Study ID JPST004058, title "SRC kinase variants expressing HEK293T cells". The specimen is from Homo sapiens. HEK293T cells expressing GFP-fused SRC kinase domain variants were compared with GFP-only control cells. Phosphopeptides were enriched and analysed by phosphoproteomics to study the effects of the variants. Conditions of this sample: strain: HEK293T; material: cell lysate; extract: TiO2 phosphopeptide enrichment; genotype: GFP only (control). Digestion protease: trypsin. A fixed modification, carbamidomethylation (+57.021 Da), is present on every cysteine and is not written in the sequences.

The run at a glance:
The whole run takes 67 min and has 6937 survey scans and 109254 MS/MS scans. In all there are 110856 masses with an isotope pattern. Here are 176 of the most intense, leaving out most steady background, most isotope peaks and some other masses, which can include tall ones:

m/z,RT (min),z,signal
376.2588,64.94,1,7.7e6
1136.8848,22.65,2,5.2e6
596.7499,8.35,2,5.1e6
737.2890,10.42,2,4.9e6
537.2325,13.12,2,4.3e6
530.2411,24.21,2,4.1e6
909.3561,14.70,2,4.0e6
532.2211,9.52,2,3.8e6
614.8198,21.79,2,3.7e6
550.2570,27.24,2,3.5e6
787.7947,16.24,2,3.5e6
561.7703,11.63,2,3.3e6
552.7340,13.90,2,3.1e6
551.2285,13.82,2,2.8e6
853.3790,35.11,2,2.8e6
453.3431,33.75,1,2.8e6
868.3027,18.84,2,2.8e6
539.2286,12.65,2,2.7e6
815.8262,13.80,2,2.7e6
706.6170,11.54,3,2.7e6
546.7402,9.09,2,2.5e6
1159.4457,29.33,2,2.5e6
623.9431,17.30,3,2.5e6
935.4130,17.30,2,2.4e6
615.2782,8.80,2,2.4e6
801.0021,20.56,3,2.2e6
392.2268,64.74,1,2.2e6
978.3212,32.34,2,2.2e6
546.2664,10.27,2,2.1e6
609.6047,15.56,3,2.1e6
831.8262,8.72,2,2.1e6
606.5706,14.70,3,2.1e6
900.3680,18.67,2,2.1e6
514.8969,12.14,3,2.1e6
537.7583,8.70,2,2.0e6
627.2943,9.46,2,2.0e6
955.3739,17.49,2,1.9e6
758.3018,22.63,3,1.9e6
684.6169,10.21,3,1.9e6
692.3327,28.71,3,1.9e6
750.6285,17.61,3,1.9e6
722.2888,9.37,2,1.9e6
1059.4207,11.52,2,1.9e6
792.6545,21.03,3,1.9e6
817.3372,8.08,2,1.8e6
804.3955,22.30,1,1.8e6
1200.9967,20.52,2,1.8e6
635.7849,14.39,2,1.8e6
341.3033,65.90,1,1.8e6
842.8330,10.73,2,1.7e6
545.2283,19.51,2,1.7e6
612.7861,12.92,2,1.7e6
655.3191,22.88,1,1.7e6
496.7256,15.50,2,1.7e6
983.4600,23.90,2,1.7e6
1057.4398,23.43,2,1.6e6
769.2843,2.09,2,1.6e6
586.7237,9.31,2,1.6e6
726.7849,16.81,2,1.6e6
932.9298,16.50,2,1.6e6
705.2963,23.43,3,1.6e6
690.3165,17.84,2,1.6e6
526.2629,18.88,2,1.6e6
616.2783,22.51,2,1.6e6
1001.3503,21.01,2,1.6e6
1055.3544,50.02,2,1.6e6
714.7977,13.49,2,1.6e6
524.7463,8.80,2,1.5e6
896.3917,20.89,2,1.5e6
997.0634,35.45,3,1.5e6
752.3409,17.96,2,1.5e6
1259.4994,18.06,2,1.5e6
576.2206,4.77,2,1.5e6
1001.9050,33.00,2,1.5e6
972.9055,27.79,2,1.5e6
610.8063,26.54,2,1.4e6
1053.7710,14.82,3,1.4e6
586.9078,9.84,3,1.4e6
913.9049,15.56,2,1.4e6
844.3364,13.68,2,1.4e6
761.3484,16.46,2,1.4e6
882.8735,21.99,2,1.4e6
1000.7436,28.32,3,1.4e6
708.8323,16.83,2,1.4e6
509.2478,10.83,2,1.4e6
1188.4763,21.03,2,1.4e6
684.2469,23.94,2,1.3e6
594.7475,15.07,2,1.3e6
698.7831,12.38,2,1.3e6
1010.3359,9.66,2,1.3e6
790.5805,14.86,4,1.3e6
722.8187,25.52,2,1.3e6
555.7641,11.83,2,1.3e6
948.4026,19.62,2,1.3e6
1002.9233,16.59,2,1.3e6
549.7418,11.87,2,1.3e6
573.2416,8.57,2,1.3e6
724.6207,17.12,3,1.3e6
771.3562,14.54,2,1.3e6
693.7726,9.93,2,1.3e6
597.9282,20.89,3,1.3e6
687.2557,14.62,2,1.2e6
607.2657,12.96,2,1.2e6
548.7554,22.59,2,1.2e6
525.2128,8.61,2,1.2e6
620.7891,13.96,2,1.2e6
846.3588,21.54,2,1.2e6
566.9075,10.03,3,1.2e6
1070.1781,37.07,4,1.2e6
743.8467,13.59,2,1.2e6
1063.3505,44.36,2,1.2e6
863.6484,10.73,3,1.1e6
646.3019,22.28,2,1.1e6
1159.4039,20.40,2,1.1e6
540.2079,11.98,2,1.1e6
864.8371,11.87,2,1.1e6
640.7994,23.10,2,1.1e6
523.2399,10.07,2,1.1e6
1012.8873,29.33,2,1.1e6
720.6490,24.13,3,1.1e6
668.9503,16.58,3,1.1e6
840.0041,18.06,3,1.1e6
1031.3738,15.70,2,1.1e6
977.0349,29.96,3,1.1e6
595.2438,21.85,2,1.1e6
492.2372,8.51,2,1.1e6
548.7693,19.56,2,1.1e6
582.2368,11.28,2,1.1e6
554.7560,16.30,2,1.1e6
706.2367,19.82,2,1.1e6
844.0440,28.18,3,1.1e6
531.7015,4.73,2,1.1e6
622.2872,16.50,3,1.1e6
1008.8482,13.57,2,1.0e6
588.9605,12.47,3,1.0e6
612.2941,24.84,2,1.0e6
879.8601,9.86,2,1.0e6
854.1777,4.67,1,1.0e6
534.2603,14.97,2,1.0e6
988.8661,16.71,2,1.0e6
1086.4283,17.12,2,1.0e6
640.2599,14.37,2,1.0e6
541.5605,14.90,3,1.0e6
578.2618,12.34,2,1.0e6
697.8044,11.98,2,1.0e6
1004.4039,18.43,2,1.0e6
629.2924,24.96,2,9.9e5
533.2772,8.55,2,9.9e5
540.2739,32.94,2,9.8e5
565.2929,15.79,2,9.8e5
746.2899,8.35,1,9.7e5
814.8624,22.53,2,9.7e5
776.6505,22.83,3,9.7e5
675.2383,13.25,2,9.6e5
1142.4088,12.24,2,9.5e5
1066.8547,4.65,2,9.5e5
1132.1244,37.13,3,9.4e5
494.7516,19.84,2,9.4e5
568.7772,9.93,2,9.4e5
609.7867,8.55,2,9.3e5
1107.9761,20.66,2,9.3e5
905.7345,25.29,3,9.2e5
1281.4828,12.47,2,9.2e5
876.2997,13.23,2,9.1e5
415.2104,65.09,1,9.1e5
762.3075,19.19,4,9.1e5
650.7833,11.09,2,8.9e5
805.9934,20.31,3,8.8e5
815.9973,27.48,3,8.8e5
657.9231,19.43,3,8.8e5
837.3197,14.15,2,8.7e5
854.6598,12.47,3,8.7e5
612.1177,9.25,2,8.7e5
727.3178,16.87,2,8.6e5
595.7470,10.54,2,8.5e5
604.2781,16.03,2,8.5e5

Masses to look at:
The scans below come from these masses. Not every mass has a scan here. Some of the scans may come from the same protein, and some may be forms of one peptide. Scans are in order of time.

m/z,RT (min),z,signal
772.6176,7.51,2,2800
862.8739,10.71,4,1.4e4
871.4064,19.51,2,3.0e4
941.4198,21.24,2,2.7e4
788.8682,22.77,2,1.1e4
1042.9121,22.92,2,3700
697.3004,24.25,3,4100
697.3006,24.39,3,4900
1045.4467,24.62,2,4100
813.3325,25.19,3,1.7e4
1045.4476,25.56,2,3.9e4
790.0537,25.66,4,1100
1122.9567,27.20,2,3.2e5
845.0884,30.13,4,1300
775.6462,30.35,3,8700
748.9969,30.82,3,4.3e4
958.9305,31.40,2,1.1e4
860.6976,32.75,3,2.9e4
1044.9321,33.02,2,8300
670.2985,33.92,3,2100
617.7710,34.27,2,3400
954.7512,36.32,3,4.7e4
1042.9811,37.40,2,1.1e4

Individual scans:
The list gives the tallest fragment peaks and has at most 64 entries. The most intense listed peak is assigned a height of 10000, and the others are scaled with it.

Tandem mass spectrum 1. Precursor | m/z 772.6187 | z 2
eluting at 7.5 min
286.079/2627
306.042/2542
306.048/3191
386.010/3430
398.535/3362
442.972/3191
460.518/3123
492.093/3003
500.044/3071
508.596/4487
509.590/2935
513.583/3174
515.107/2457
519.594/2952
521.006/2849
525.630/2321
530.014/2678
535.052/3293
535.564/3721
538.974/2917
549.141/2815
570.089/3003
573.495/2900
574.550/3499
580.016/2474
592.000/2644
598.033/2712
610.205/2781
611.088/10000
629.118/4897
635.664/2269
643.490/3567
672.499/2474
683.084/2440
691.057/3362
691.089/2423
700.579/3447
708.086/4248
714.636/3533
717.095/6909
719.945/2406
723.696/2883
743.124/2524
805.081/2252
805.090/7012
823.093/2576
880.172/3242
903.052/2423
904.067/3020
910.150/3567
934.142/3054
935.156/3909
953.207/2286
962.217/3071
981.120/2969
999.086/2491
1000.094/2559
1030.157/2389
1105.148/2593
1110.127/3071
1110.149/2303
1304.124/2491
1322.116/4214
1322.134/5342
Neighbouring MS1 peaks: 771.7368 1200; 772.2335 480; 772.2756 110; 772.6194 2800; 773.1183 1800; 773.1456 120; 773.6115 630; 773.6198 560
Plausible peptides: no reliable match

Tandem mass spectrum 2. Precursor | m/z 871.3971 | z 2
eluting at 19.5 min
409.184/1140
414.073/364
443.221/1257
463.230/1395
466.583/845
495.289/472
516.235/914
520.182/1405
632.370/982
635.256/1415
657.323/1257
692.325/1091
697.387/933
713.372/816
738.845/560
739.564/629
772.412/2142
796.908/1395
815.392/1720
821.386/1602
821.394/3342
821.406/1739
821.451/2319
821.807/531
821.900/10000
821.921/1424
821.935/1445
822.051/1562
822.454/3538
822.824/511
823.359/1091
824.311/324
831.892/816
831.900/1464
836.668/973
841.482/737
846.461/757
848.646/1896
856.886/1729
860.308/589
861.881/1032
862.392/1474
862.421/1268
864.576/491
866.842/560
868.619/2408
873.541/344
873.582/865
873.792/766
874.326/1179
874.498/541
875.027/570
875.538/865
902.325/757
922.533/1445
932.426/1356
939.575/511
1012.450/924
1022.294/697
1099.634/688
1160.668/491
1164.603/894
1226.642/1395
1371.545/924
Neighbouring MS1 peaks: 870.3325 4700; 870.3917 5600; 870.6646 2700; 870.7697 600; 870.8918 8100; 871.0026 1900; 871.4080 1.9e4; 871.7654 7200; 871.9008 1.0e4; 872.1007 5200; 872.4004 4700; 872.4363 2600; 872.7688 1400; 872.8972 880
Plausible peptides:
1. KIEIDNKVS(+79.97)DEEDK (probable)
Source protein: Centromere protein C (CENPC, Q03188)
Fragment ions: 635.256 [y(5)], 1371.545 [y(11)], 713.372 [b(6)], 841.482 [b(7) +K], 922.533 [b(8)-18], 862.392 [precursor-18^2+]

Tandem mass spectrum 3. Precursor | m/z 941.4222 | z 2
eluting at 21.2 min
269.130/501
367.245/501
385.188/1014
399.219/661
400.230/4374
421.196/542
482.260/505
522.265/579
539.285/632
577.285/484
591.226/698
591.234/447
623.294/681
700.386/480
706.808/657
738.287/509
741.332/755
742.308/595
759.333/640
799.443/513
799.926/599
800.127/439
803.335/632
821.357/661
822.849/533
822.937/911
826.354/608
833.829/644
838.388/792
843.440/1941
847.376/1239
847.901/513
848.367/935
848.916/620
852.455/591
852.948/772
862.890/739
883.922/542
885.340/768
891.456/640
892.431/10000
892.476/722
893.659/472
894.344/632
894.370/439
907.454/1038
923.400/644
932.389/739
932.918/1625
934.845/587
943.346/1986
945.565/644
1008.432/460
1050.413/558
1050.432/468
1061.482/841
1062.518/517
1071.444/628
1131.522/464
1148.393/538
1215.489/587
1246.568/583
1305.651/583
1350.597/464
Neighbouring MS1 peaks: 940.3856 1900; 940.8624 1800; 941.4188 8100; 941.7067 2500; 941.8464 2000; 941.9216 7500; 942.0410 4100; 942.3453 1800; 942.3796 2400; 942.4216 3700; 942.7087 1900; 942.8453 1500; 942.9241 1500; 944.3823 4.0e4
Plausible peptides:
1. STPLAS(+79.97)PSPSPGRS(+79.97)PQR (possible)
2. STPLASPS(+79.97)PSPGRS(+79.97)PQR (unlikely)
3. STPLAS(+79.97)PSPS(+79.97)PGRSPQR (unlikely)
The peaks do not settle the modification site.
Source protein: Protein ELYS (AHCTF1, Q8WYP5)
Fragment ions, assuming the first: 400.230 [y(3) +PQR], 1061.482 [y(9)], 623.294 [y(11)^2+ +PS], 742.308 [y(13)^2+ +AS(+79.97)], 847.376 [y(15)^2+ +PL], 399.219 [b(4)], 821.357 [b(8)], 482.260 [y(9)-98^2+], 848.916 [y(16)-98^2+], 539.285 [b(6)-98], 803.335 [b(8)-18], 907.454 [b(10)-98], 741.332 [b(15)-98^2+], 892.431 [precursor-98^2+], 932.918 [precursor-17^2+]

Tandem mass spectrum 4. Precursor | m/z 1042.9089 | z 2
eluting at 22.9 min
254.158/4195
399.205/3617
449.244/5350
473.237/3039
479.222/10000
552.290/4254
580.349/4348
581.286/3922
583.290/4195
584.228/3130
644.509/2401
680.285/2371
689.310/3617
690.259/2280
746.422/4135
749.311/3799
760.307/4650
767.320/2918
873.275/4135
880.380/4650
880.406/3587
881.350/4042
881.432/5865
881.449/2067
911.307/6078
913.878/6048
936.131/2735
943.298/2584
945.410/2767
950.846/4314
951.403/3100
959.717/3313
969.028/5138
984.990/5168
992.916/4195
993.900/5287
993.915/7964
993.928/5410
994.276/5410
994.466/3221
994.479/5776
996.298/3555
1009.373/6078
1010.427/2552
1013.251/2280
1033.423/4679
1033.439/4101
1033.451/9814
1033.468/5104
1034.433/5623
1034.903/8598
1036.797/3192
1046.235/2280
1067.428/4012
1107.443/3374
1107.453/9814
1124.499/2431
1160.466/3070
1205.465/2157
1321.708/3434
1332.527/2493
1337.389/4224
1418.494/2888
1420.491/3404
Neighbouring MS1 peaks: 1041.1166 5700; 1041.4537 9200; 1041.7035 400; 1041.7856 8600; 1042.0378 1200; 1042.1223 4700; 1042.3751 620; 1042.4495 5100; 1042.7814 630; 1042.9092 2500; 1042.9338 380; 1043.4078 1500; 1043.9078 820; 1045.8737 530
Plausible peptides:
1. LATMYSSGS(+79.97)PEGGSDSSESR (possible)
2. LATMYSS(+79.97)GSPEGGSDSSESR (unlikely)
3. LATMYS(+79.97)SGSPEGGSDSSESR (unlikely)
The peaks do not settle the modification site.
Source protein: E3 ubiquitin-protein ligase HECTD1 (HECTD1, Q9ULT8), if the peptide is right
Fragment ions, assuming the first: 680.285 [y(6)], 767.320 [y(7) +S], 881.350 [y(9) +GG], 1107.453 [y(11) +PE], 1418.494 [y(14) +SGS(+79.97)], 950.846 [y(18)^2+], 749.311 [y(7)-18], 399.205 [b(4)-18], 880.380 [b(9)-98], 993.915 [precursor-98^2+]

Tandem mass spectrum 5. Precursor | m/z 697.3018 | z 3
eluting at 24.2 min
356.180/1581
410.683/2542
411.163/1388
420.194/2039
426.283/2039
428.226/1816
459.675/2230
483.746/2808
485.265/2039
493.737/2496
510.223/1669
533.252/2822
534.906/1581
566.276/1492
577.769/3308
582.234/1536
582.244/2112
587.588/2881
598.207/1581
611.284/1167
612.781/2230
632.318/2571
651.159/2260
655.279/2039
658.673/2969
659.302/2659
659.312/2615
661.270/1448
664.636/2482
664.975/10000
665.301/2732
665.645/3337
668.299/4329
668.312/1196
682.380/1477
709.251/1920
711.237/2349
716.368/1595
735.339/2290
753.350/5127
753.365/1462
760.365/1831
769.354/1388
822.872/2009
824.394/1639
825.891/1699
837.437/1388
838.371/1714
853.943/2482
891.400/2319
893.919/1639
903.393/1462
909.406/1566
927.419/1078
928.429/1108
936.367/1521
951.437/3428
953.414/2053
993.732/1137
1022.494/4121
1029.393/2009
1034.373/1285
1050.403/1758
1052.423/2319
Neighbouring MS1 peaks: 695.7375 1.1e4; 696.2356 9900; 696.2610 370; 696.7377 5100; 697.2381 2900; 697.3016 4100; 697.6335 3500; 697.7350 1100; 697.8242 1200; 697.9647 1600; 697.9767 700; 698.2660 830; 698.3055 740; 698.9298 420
Plausible peptides:
1. STPSHGSVSSLNS(+79.97)TGSLS(+79.97)PK (likely)
2. STPSHGSVSSLNST(+79.97)GSLS(+79.97)PK (unlikely)
The peaks do not settle the modification site.
Source protein: Epidermal growth factor receptor substrate 15-like 1 (EPS15L1, Q9UBC2)
Fragment ions, assuming the first: 411.163 [y(3) +S(+79.97)PK], 611.284 [y(5) +SL], 668.299 [y(6) +G], 769.354 [y(7) +T], 1050.403 [y(9) +NS(+79.97)], 582.244 [y(10)^2+ +L], 510.223 [b(5)], 753.350 [b(8) +GSV], 927.419 [b(10) +SS], 577.769 [b(12)^2+ +LN], 661.270 [b(13)^2+ +S(+79.97)], 838.371 [y(8)-98], 459.675 [y(8)-18^2+], 533.252 [y(10)-98^2+], 735.339 [b(8)-18], 909.406 [b(10)-18], 1022.494 [b(11)-18], 664.636 [precursor-98^3+], 928.429 [b(10) isotope]

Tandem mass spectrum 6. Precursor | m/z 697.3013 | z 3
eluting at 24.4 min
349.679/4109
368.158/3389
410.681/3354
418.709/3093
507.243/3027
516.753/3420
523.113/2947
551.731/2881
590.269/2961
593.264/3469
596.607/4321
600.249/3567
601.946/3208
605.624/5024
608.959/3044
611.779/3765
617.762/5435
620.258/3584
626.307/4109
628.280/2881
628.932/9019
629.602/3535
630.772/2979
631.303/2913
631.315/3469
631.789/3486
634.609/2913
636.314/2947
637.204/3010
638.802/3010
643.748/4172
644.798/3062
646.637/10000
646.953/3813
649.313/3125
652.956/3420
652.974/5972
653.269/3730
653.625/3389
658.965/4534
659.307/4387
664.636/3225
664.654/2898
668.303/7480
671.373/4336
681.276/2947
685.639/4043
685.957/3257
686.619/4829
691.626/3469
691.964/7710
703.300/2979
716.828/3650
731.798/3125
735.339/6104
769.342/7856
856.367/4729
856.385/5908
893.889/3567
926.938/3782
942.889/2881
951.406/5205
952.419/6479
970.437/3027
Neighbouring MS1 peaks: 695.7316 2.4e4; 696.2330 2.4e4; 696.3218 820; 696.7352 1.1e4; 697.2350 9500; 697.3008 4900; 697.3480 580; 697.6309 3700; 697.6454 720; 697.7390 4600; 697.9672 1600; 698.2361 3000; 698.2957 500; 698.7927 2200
Plausible peptides:
1. STPSHGS(+79.97)VSSLNSTGSLS(+79.97)PK (unlikely)
2. STPSHGSVS(+79.97)SLNSTGSLS(+79.97)PK (unlikely)
3. STPSHGSVSS(+79.97)LNSTGSLS(+79.97)PK (unlikely)
The peaks do not settle the modification site.
Source protein: Epidermal growth factor receptor substrate 15-like 1 (EPS15L1, Q9UBC2), if the peptide is right
Fragment ions, assuming the first: 668.303 [y(6)], 769.342 [y(7) +T], 856.385 [y(8) +S], 970.437 [y(9) +N], 951.406 [y(18)^2+], 634.609 [y(18)^3+], 617.762 [b(12)^2+], 593.264 [y(5)-18], 671.373 [y(7)-98], 952.419 [y(9)-18], 893.889 [y(17)-18^2+], 942.889 [y(18)-17^2+], 735.339 [b(8)-98], 551.731 [b(11)-18^2+], 731.798 [b(15)-17^2+], 664.636 [precursor-98^3+], 691.626 [precursor-17^3+], 691.964 [precursor-17^3+ isotope]

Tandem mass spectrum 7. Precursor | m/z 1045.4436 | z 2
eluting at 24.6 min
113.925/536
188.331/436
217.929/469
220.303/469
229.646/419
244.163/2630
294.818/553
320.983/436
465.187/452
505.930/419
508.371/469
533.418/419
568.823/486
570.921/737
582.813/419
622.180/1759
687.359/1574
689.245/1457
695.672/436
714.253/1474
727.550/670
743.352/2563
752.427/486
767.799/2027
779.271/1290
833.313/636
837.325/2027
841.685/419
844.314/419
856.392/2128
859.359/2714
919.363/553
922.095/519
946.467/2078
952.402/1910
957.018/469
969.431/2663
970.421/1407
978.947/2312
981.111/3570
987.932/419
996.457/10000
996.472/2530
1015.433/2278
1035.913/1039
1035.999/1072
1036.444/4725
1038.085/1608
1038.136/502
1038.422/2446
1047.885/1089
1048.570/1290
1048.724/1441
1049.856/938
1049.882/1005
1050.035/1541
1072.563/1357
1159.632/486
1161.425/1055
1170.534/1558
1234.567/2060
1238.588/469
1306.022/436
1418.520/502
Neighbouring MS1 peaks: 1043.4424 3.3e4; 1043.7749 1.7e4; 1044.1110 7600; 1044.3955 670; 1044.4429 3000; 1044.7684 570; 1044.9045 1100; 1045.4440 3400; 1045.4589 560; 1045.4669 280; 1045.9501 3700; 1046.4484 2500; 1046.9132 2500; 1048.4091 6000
Plausible peptides:
1. S(+79.97)TPSHGSVSSLNSTGSLS(+79.97)PK (possible)
2. STPSHGS(+79.97)VSSLNSTGSLS(+79.97)PK (unlikely)
3. S(+79.97)TPSHGSVSSLNSTGS(+79.97)LSPK (unlikely)
The peaks do not settle the modification site.
Source protein: Epidermal growth factor receptor substrate 15-like 1 (EPS15L1, Q9UBC2), if the peptide is right
Fragment ions, assuming the first: 244.163 [y(2) +PK], 970.421 [y(9)], 1170.534 [y(11) +SL], 833.313 [b(8)], 952.402 [y(9)-18], 1072.563 [y(11)-98], 996.457 [precursor-98^2+], 1036.444 [precursor-18^2+]

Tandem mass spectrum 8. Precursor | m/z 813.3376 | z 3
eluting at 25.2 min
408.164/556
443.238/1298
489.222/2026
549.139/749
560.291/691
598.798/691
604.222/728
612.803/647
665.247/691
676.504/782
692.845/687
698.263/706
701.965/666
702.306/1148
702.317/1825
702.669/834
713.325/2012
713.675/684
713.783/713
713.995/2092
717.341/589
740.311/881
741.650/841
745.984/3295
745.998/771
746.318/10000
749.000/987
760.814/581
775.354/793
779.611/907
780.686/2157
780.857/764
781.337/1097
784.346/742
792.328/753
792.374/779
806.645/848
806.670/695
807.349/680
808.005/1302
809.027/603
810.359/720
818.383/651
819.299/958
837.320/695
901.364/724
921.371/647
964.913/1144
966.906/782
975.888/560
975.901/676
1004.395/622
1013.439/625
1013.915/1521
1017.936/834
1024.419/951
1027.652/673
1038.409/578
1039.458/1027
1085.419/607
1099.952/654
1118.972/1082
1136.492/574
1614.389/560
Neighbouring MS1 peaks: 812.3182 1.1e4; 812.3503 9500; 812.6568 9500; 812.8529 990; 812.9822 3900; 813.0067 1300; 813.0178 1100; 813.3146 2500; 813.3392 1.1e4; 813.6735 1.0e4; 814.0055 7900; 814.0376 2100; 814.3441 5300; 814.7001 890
Plausible peptides:
1. SDPLGSTQDHALS(+79.97)QESSEPGCR (possible)
2. S(+79.97)DPLGSTQDHALSQESSEPGCR (unlikely)
3. SDPLGS(+79.97)TQDHALSQESSEPGCR (unlikely)
The peaks do not settle the modification site.
Source protein: Zinc finger MYM-type protein 4 (ZMYM4, Q5VZL5), if the peptide is right
Fragment ions, assuming the first: 489.222 [y(4)], 792.328 [y(7) +SSE], 921.371 [y(8) +E], 745.984 [y(20)^3+], 975.888 [y(17)-18^2+], 1004.395 [y(18)-18^2+], 780.686 [precursor-98^3+]

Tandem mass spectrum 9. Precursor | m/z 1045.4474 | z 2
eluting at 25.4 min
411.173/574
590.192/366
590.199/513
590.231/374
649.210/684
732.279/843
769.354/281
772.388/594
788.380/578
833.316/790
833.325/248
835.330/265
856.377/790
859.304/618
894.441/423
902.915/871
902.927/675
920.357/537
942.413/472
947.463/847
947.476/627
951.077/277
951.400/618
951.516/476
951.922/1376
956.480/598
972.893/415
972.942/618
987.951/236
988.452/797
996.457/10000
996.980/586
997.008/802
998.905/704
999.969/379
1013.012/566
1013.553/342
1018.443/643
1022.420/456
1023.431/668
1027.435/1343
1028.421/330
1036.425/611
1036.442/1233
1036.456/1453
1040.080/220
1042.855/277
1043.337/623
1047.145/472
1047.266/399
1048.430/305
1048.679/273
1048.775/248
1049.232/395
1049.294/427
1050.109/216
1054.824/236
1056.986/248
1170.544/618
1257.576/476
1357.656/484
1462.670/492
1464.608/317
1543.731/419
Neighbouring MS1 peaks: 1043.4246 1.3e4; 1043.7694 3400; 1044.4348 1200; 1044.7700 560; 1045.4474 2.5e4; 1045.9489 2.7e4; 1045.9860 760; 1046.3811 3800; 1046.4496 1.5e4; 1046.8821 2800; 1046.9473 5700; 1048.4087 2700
Plausible peptides:
1. S(+79.97)TPSHGSVSSLNSTGSLS(+79.97)PK (unlikely)
2. STPS(+79.97)HGSVSSLNSTGSLS(+79.97)PK (unlikely)
3. ST(+79.97)PSHGSVSSLNSTGSLS(+79.97)PK (unlikely)
4. S(+79.97)TPSHGSVSSLNSTGS(+79.97)LSPK (unlikely)
The peaks do not settle the modification site.
Source protein: Epidermal growth factor receptor substrate 15-like 1 (EPS15L1, Q9UBC2), if the peptide is right
Fragment ions, assuming the first: 769.354 [y(7)], 856.377 [y(8) +S], 1170.544 [y(11) +SLN], 1257.576 [y(12) +S], 590.199 [b(5)], 833.316 [b(8) +GSV], 920.357 [b(9) +S], 902.915 [y(18)-17^2+], 996.457 [precursor-98^2+], 1036.442 [precursor-18^2+]

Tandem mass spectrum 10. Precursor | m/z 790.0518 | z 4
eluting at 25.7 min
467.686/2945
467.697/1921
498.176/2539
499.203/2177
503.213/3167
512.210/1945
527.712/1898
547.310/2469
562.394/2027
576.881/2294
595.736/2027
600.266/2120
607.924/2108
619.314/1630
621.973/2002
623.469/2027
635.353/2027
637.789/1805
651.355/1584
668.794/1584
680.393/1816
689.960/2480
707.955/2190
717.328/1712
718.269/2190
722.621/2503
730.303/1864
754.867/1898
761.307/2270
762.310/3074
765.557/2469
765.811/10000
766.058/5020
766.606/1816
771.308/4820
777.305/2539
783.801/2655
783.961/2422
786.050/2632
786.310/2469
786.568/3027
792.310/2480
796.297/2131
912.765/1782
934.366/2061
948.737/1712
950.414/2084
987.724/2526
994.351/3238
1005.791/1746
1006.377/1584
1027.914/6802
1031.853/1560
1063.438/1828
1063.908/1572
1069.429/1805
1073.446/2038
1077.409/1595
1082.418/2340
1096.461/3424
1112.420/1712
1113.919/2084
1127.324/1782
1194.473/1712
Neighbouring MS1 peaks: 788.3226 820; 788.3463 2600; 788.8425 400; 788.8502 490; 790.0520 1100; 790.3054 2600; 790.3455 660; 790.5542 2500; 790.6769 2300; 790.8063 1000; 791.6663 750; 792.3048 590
Plausible peptides: not identified

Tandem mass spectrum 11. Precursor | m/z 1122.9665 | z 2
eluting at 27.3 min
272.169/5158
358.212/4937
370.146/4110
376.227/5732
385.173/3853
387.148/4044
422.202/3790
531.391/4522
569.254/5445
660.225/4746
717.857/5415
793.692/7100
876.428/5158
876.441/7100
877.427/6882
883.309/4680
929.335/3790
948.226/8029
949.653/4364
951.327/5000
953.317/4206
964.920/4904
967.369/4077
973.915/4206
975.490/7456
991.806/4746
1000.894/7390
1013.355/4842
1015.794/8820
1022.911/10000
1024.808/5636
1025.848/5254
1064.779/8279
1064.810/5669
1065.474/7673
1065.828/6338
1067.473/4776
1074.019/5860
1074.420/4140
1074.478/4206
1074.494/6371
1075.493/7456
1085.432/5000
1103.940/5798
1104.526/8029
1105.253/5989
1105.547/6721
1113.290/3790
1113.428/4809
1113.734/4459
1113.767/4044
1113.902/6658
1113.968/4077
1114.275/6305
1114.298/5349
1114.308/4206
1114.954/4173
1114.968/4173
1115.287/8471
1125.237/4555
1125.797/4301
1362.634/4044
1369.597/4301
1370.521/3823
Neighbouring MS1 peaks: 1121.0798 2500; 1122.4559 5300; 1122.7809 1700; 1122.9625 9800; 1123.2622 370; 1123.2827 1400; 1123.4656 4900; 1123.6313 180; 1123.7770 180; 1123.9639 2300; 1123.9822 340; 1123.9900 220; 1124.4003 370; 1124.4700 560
Plausible peptides:
1. T(+79.97)VQEESEEEEVDETGVEVK (unlikely)
2. TVQEES(+79.97)EEEEVDETGVEVK (unlikely)
The peaks do not settle the modification site.
Source protein: Nascent polypeptide-associated complex subunit alpha (NACA, Q13765) (or a close relative), if the peptide is right
Fragment ions, assuming the first: 876.428 [y(8)], 975.490 [y(9) +V], 1104.526 [y(10) +E], 1362.634 [y(12) +EE], 883.309 [b(7)], 973.915 [y(17)-18^2+], 569.254 [b(5)-98], 1113.968 [precursor-18^2+]

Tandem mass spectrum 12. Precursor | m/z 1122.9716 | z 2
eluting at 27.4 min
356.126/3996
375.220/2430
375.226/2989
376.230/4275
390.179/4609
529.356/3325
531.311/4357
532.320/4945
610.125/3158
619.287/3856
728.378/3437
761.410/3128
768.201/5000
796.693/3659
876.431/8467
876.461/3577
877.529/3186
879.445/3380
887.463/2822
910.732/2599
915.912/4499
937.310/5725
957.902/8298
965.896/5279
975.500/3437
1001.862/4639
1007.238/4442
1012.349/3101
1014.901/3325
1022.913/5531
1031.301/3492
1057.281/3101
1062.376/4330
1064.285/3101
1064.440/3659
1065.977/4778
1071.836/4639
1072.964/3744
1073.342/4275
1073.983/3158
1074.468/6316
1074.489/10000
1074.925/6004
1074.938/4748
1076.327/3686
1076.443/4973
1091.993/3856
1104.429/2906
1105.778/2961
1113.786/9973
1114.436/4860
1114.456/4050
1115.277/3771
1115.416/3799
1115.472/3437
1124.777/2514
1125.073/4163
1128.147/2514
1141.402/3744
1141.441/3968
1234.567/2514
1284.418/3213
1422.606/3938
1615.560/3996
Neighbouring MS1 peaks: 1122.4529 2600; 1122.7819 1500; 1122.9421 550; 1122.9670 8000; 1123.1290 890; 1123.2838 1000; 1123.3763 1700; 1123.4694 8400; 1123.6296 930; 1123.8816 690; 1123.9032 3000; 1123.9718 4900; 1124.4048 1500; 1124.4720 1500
Plausible peptides:
1. TVQEES(+79.97)EEEEVDETGVEVK (likely)
2. T(+79.97)VQEESEEEEVDETGVEVK (unlikely)
The peaks do not settle the modification site.
Source protein: Nascent polypeptide-associated complex subunit alpha (NACA, Q13765) (or a close relative)
Fragment ions, assuming the first: 375.226 [y(3) +EVK], 531.311 [y(5) +GV], 761.410 [y(7) +ET], 876.431 [y(8) +D], 975.500 [y(9) +V], 1022.913 [y(17)^2+], 1012.349 [b(8)], 1141.402 [b(9) +E], 1073.983 [precursor-98^2+], 1114.456 [precursor-17^2+]

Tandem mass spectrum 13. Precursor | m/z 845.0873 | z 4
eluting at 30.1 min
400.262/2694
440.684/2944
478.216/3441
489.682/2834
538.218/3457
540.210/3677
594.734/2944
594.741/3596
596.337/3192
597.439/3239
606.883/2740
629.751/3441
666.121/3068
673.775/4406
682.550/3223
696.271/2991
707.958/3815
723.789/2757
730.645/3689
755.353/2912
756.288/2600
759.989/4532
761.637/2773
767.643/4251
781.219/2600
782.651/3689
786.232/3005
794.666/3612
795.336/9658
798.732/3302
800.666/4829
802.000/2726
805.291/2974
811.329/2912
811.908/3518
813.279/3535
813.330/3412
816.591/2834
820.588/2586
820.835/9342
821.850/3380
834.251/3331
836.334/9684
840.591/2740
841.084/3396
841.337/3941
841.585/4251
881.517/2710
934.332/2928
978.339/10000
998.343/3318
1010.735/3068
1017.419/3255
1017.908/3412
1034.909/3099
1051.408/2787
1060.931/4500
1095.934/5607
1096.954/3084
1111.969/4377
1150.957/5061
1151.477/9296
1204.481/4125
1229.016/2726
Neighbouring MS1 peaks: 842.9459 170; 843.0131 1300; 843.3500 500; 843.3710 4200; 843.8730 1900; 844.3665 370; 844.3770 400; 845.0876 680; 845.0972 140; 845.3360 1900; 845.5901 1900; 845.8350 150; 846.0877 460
Plausible peptides:
1. DLHCTESQSEASTEEGHDSLSVGS(+79.97)FEEDSK (likely)
2. DLHCTESQSEASTEEGHDSLSVGSFEEDS(+79.97)K (unlikely)
The peaks do not settle the modification site.
Source protein: E3 ubiquitin-protein ligase HECTD1 (HECTD1, Q9ULT8)
Fragment ions, assuming the first: 478.216 [y(4)], 978.339 [y(8)], 1095.934 [y(20)^2+], 756.288 [b(6)], 629.751 [b(11)^2+], 723.789 [b(13)^2+ +ST], 1150.957 [b(21)^2+], 767.643 [b(21)^3+], 800.666 [b(22)^3+ +V], 1229.016 [b(23)^2+ +G], 440.684 [y(8)-98^2+], 673.775 [y(12)-18^2+], 1051.408 [y(19)-18^2+], 820.588 [precursor-98^4+], 840.591 [precursor-18^4+], 820.835 [precursor-98^4+ isotope]

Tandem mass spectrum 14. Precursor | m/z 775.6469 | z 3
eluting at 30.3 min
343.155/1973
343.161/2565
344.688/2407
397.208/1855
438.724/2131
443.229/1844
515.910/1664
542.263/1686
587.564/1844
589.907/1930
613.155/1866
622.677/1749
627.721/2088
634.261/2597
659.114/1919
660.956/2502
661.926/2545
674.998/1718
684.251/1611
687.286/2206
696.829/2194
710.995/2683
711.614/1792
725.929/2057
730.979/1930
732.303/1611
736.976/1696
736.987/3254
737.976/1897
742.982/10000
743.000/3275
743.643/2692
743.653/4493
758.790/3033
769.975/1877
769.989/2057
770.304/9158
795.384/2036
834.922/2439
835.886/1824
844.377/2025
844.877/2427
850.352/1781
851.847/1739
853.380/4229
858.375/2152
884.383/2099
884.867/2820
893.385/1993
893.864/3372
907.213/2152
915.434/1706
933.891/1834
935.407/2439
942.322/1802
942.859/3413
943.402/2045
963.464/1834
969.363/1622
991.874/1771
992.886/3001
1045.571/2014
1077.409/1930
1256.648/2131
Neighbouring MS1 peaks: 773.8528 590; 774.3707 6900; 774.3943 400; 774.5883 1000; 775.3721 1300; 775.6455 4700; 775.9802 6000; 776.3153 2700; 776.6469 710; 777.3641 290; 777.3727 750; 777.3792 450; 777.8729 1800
Plausible peptides: unknown

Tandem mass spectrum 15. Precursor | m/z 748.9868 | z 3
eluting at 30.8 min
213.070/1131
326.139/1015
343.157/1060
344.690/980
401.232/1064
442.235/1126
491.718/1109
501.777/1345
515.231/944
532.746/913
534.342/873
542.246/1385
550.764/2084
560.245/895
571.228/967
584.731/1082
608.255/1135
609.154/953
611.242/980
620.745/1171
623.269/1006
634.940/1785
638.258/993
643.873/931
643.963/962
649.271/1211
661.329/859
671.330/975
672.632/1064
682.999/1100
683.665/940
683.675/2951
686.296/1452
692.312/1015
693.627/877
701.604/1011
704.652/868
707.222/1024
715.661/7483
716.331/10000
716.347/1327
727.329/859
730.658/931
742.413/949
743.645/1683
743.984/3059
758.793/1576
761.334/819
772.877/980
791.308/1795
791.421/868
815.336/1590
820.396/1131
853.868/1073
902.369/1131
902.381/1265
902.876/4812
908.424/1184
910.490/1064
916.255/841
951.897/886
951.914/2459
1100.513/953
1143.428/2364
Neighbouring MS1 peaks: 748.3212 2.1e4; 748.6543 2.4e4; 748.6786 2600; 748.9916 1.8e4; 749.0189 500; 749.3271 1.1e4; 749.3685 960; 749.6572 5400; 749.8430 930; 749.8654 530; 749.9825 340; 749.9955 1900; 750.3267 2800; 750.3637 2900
Plausible peptides:
1. DNLVSSIHT(+79.97)DDS(+79.97)LEVERR (probable)
Source protein: Zinc finger MYM-type protein 4 (ZMYM4, Q5VZL5)
Fragment ions: 344.690 [y(5)^2+], 401.232 [y(6)^2+ +L], 542.246 [y(8)^2+ +DS(+79.97)], 758.793 [y(11)^2+ +HT(+79.97)D], 815.336 [y(12)^2+ +I], 902.369 [y(14)^2+ +SS], 951.897 [y(15)^2+ +V], 634.940 [y(15)^3+], 672.632 [y(16)^3+ +L], 343.157 [b(3) +DNL], 550.764 [y(9)-98^2+], 326.139 [b(3)-17], 716.331 [precursor-98^3+]

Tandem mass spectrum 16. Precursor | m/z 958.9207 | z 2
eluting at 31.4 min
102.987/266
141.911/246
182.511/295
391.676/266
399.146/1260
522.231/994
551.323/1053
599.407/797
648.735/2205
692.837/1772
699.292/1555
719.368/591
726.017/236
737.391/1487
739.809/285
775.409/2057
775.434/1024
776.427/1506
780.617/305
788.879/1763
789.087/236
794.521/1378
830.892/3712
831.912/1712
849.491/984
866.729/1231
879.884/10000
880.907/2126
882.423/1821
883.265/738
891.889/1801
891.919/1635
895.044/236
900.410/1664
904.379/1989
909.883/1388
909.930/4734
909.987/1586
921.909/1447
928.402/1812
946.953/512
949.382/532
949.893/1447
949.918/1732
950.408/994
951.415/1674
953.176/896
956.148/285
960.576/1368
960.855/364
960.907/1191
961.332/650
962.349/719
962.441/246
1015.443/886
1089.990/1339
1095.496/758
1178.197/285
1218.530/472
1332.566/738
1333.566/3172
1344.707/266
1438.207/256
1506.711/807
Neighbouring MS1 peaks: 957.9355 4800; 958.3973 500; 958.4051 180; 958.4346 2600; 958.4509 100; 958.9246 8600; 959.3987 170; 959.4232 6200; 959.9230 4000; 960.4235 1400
Plausible peptides:
1. GTPGPDSSGSLGS(+79.97)GEFTGVK (likely)
2. GTPGPDSSGS(+79.97)LGSGEFTGVK (unlikely)
3. GTPGPDSSGSLGSGEFT(+79.97)GVK (unlikely)
The peaks do not settle the modification site.
Source protein: Epidermal growth factor receptor substrate 15-like 1 (EPS15L1, Q9UBC2)
Fragment ions, assuming the first: 551.323 [y(5)], 737.391 [y(7) +GE], 904.379 [y(8) +S(+79.97)], 1218.530 [y(12)], 879.884 [y(18)^2+], 699.292 [b(8)], 719.368 [y(7)-18], 1506.711 [y(16)-98], 830.892 [y(18)-98^2+], 921.909 [y(19)-17^2+], 909.930 [precursor-98^2+], 949.918 [precursor-18^2+], 950.408 [precursor-17^2+]

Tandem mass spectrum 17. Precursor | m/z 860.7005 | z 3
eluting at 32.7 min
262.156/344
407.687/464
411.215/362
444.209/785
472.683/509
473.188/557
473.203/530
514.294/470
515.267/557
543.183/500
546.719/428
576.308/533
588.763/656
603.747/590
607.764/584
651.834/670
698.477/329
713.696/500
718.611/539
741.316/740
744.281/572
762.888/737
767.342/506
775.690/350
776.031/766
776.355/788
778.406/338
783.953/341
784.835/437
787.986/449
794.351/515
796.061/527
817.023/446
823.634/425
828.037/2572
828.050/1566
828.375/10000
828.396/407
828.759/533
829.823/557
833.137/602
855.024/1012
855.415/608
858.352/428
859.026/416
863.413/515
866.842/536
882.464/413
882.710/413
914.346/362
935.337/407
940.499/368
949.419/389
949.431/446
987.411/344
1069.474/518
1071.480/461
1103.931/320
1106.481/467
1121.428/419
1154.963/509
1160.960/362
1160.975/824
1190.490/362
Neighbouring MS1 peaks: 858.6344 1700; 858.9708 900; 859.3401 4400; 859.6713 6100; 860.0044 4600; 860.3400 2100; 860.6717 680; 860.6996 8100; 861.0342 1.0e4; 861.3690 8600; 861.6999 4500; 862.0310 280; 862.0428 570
Plausible peptides:
1. RDSGVGS(+79.97)GLEAQESWERLS(+79.97)DGGK (unlikely)
2. RDS(+79.97)GVGSGLEAQESWERLS(+79.97)DGGK (unlikely)
3. RDSGVGS(+79.97)GLEAQES(+79.97)WERLSDGGK (unlikely)
4. RDS(+79.97)GVGSGLEAQES(+79.97)WERLSDGGK (unlikely)
The peaks do not settle the modification site.
Source protein: Sterol regulatory element-binding protein cleavage-activating protein (SCAP, Q12770), if the peptide is right
Fragment ions, assuming the first: 543.183 [y(5)], 607.764 [y(10)^2+], 1154.963 [y(21)^2+], 515.267 [b(5)], 794.351 [y(7)-18], 546.719 [b(11)-17^2+], 828.037 [precursor-98^3+], 855.024 [precursor-17^3+]

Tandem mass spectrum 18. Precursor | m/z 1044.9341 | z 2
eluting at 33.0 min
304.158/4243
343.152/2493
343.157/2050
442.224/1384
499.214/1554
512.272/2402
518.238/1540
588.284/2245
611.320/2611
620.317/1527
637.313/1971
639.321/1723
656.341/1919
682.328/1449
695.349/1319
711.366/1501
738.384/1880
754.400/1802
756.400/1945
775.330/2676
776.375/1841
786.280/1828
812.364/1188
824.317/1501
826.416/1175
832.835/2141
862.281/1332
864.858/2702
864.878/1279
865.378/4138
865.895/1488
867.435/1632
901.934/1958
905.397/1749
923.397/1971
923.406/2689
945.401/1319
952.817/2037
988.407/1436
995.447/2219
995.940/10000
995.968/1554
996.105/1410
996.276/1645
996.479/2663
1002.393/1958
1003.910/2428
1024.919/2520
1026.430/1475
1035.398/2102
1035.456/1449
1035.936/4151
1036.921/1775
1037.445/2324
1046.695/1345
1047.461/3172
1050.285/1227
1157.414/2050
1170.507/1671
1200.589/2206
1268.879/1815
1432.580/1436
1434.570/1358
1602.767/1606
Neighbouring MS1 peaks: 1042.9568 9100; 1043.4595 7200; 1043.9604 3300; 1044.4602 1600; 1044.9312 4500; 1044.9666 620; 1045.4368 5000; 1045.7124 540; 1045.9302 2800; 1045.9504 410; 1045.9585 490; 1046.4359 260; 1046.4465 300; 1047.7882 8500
Plausible peptides:
1. DNLVSSIHT(+79.97)DDS(+79.97)LEVER (possible)
2. DNLVSS(+79.97)IHTDDS(+79.97)LEVER (unlikely)
3. DNLVS(+79.97)SIHTDDS(+79.97)LEVER (unlikely)
The peaks do not settle the modification site.
Source protein: Zinc finger MYM-type protein 4 (ZMYM4, Q5VZL5)
Fragment ions, assuming the first: 304.158 [y(2) +ER], 812.364 [y(6)], 824.317 [y(13)^2+], 343.157 [b(3) +DNL], 442.224 [b(4) +V], 1047.461 [b(9)], 775.330 [y(13)-98^2+], 864.858 [y(14)-18^2+], 711.366 [b(7)-18], 995.940 [precursor-98^2+], 1035.936 [precursor-18^2+]

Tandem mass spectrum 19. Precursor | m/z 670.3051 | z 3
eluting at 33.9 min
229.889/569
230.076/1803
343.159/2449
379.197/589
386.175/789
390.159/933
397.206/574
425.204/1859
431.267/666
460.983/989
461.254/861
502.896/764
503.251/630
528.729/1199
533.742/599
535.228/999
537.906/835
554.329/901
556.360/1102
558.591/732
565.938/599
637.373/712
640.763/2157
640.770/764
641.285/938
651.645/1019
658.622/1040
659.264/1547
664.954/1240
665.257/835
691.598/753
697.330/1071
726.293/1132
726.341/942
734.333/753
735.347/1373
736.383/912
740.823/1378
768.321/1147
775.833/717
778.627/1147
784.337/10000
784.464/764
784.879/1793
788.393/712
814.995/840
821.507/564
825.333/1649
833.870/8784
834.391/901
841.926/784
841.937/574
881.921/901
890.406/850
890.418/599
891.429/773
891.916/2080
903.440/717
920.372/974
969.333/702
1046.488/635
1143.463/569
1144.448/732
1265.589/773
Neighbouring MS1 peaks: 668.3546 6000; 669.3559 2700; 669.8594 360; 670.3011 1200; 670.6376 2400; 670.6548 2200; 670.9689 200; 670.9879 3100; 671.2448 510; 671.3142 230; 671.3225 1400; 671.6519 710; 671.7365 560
Relative to scan 15, the neutral mass is about 236.05 Da lighter. Recurring here: scan 15's b(3). Shifted by that mass, divided by the ion's charge: that scan's y(11)^2+ to 640.763 (y(10)^2+ here), y(14)^2+ to 784.337 (y(13)^2+ here), y(15)^2+ to 833.870 (y(14)^2+ here).
Plausible peptides:
1. DNLVSSIHTDDS(+79.97)LEVER (likely)
2. DNLVSSIHT(+79.97)DDSLEVER (unlikely)
The peaks do not settle the modification site.
Source protein: Zinc finger MYM-type protein 4 (ZMYM4, Q5VZL5)
Fragment ions, assuming the first: 1143.463 [y(9)], 640.763 [y(10)^2+ +H], 740.823 [y(12)^2+ +SI], 784.337 [y(13)^2+ +S], 833.870 [y(14)^2+ +V], 890.406 [y(15)^2+ +L], 230.076 [b(2) +DN], 343.159 [b(3) +L], 735.347 [y(13)-98^2+], 775.833 [y(13)-17^2+], 784.879 [y(14)-98^2+], 425.204 [b(4)-17]

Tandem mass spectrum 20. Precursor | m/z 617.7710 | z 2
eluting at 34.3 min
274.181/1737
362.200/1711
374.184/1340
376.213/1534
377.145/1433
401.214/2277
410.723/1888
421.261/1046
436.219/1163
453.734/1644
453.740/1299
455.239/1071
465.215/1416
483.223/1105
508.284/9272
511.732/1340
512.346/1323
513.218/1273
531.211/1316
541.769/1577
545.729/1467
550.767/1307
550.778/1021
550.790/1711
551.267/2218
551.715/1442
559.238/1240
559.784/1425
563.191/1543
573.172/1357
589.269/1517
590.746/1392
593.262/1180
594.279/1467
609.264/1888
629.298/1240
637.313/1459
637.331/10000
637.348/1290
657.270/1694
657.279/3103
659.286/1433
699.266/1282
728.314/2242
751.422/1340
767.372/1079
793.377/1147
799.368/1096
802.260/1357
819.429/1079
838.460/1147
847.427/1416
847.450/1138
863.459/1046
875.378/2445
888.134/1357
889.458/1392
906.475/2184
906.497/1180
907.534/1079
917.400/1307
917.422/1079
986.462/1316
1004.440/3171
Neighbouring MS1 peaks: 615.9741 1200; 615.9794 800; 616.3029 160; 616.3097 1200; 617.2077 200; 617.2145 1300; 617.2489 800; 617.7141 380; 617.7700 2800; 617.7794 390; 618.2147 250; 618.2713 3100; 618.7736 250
Plausible peptides:
1. ETSS(+79.97)LESFVR (probable)
Source protein: E3 ubiquitin-protein ligase HECTD1 (HECTD1, Q9ULT8)
Fragment ions: 421.261 [y(3) +FVR], 508.284 [y(4) +S], 637.331 [y(5) +E], 917.422 [y(7) +S(+79.97)L], 1004.440 [y(8) +S], 819.429 [y(7)-98], 906.475 [y(8)-98], 453.740 [y(8)-98^2+], 609.264 [precursor-17^2+]

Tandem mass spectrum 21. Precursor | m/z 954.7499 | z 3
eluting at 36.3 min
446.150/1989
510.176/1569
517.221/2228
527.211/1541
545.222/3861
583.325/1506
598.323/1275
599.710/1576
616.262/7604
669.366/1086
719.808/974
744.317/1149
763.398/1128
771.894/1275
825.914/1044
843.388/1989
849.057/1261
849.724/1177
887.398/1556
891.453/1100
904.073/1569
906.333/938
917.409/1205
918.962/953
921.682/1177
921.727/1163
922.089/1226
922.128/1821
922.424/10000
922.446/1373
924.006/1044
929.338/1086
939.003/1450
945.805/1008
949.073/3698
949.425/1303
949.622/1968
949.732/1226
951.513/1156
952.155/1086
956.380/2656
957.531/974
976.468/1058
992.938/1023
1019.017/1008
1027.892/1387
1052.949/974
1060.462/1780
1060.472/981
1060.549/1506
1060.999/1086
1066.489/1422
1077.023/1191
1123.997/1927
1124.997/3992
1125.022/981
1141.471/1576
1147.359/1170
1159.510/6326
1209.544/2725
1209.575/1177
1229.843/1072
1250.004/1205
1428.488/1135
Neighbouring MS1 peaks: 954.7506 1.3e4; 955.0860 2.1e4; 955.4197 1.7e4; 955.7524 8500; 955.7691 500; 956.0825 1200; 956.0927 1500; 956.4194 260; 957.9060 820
Plausible peptides:
1. DSDQVAQS(+79.97)DGEESPAAEEQLLGEHIK (probable)
2. DSDQVAQSDGEES(+79.97)PAAEEQLLGEHIK (unlikely)
The peaks do not settle the modification site.
Source protein: Protein transport protein Sec31A (SEC31A, O94979)
Fragment ions, assuming the first: 583.325 [y(5)], 598.323 [y(10)^2+], 669.366 [y(12)^2+ +AA], 825.914 [y(15)^2+ +ESP], 918.962 [y(17)^2+ +GE], 976.468 [y(18)^2+ +D], 1123.997 [y(20)^2+ +QS(+79.97)], 1159.510 [y(21)^2+ +A], 849.057 [y(23)^3+ +QV], 887.398 [y(24)^3+ +D], 446.150 [b(4)], 545.222 [b(5) +V], 616.262 [b(6) +A], 744.317 [b(7) +Q], 1428.488 [b(13)], 527.211 [b(5)-18], 922.089 [precursor-98^3+], 949.073 [precursor-17^3+]

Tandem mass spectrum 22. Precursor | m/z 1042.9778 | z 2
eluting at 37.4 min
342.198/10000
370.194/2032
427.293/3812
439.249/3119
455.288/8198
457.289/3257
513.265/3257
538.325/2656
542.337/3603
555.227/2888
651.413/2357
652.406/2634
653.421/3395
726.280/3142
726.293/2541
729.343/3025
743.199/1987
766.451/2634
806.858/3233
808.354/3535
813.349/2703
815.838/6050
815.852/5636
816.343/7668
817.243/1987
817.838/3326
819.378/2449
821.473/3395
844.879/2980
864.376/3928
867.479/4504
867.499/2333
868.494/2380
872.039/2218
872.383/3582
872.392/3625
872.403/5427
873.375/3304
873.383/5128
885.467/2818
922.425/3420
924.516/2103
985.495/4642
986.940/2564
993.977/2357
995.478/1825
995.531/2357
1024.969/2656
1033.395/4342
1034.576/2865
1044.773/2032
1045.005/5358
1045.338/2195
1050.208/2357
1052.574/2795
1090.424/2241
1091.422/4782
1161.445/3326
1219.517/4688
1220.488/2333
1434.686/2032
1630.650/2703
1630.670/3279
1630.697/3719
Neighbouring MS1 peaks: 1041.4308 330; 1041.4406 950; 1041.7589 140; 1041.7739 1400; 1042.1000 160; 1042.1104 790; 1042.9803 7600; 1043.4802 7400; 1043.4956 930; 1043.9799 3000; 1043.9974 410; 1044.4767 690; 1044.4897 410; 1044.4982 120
Plausible peptides:
1. IEVLPVDTGAGGYSGNSGS(+79.97)PK (possible)
2. IEVLPVDTGAGGYSGNS(+79.97)GSPK (unlikely)
3. IEVLPVDTGAGGY(+79.97)SGNSGSPK (unlikely)
The peaks do not settle the modification site.
Source protein: USP6 N-terminal-like protein (USP6NL, Q92738)
Fragment ions, assuming the first: 555.227 [y(5)], 726.280 [y(7) +GN], 1033.395 [y(10) +GYS], 1090.424 [y(11) +G], 1161.445 [y(12) +A], 1630.670 [y(17)], 815.838 [y(17)^2+], 872.383 [y(18)^2+ +L], 342.198 [b(3) +IEV], 455.288 [b(4) +L], 651.413 [b(6) +PV], 867.479 [b(8) +DT], 924.516 [b(9) +G], 995.531 [b(10) +A], 1052.574 [b(11) +G], 427.293 [a(4)], 993.977 [precursor-98^2+], 816.343 [y(17)^2+ isotope]

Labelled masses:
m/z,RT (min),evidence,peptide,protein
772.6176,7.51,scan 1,unlabelled,-
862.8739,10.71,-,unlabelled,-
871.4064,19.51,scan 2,KIEIDNKVS(+79.97)DEEDK,CENPC
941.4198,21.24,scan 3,STPLAS(+79.97)PSPSPGRS(+79.97)PQR (site uncertain),AHCTF1
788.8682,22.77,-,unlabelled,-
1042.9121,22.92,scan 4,LATMYSSGS(+79.97)PEGGSDSSESR (uncertain),"HECTD1, if the peptide is right"
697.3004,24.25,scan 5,STPSHGSVSSLNS(+79.97)TGSLS(+79.97)PK (site uncertain),EPS15L1
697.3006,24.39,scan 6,STPSHGS(+79.97)VSSLNSTGSLS(+79.97)PK (only a guess),"EPS15L1, if the peptide is right"
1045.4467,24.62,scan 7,S(+79.97)TPSHGSVSSLNSTGSLS(+79.97)PK (only a guess),"EPS15L1, if the peptide is right"
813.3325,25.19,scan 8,SDPLGSTQDHALS(+79.97)QESSEPGCR (only a guess),"ZMYM4, if the peptide is right"
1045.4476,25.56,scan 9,S(+79.97)TPSHGSVSSLNSTGSLS(+79.97)PK (only a guess),"EPS15L1, if the peptide is right"
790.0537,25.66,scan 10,unlabelled,-
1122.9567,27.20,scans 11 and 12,TVQEES(+79.97)EEEEVDETGVEVK (site uncertain),NACA (or a close relative)
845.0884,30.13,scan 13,DLHCTESQSEASTEEGHDSLSVGS(+79.97)FEEDSK (site uncertain),HECTD1
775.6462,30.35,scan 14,unlabelled,-
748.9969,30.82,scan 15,DNLVSSIHT(+79.97)DDS(+79.97)LEVERR,ZMYM4
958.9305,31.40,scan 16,GTPGPDSSGSLGS(+79.97)GEFTGVK (site uncertain),EPS15L1
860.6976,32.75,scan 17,RDSGVGS(+79.97)GLEAQESWERLS(+79.97)DGGK (only a guess),"SCAP, if the peptide is right"
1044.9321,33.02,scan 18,DNLVSSIHT(+79.97)DDS(+79.97)LEVER (site uncertain),ZMYM4
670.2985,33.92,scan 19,DNLVSSIHTDDS(+79.97)LEVER (site uncertain),ZMYM4
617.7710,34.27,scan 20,ETSS(+79.97)LESFVR,HECTD1
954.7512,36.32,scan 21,DSDQVAQS(+79.97)DGEESPAAEEQLLGEHIK (site uncertain),SEC31A
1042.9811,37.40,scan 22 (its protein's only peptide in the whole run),IEVLPVDTGAGGYSGNSGS(+79.97)PK (site uncertain),USP6NL (rests on one peptide)

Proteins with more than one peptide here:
- Scans 5 and 16: 2 peptides of Epidermal growth factor receptor substrate 15-like 1 (EPS15L1, Q9UBC2). These scans cover residues 238-257 and 365-384 of its 864 residues. Scans 6, 7 and 9 may belong here too.
- Scans 13 and 20: 2 peptides of E3 ubiquitin-protein ligase HECTD1 (HECTD1, Q9ULT8). These scans cover residues 1541-1550 and 2295-2324 of its 2610 residues. Scan 4 may belong here too.
- Scans 15, 18 and 19: 2 peptides of Zinc finger MYM-type protein 4 (ZMYM4, Q5VZL5). These scans cover residues 99-116 of its 1548 residues. Scan 8 may belong here too.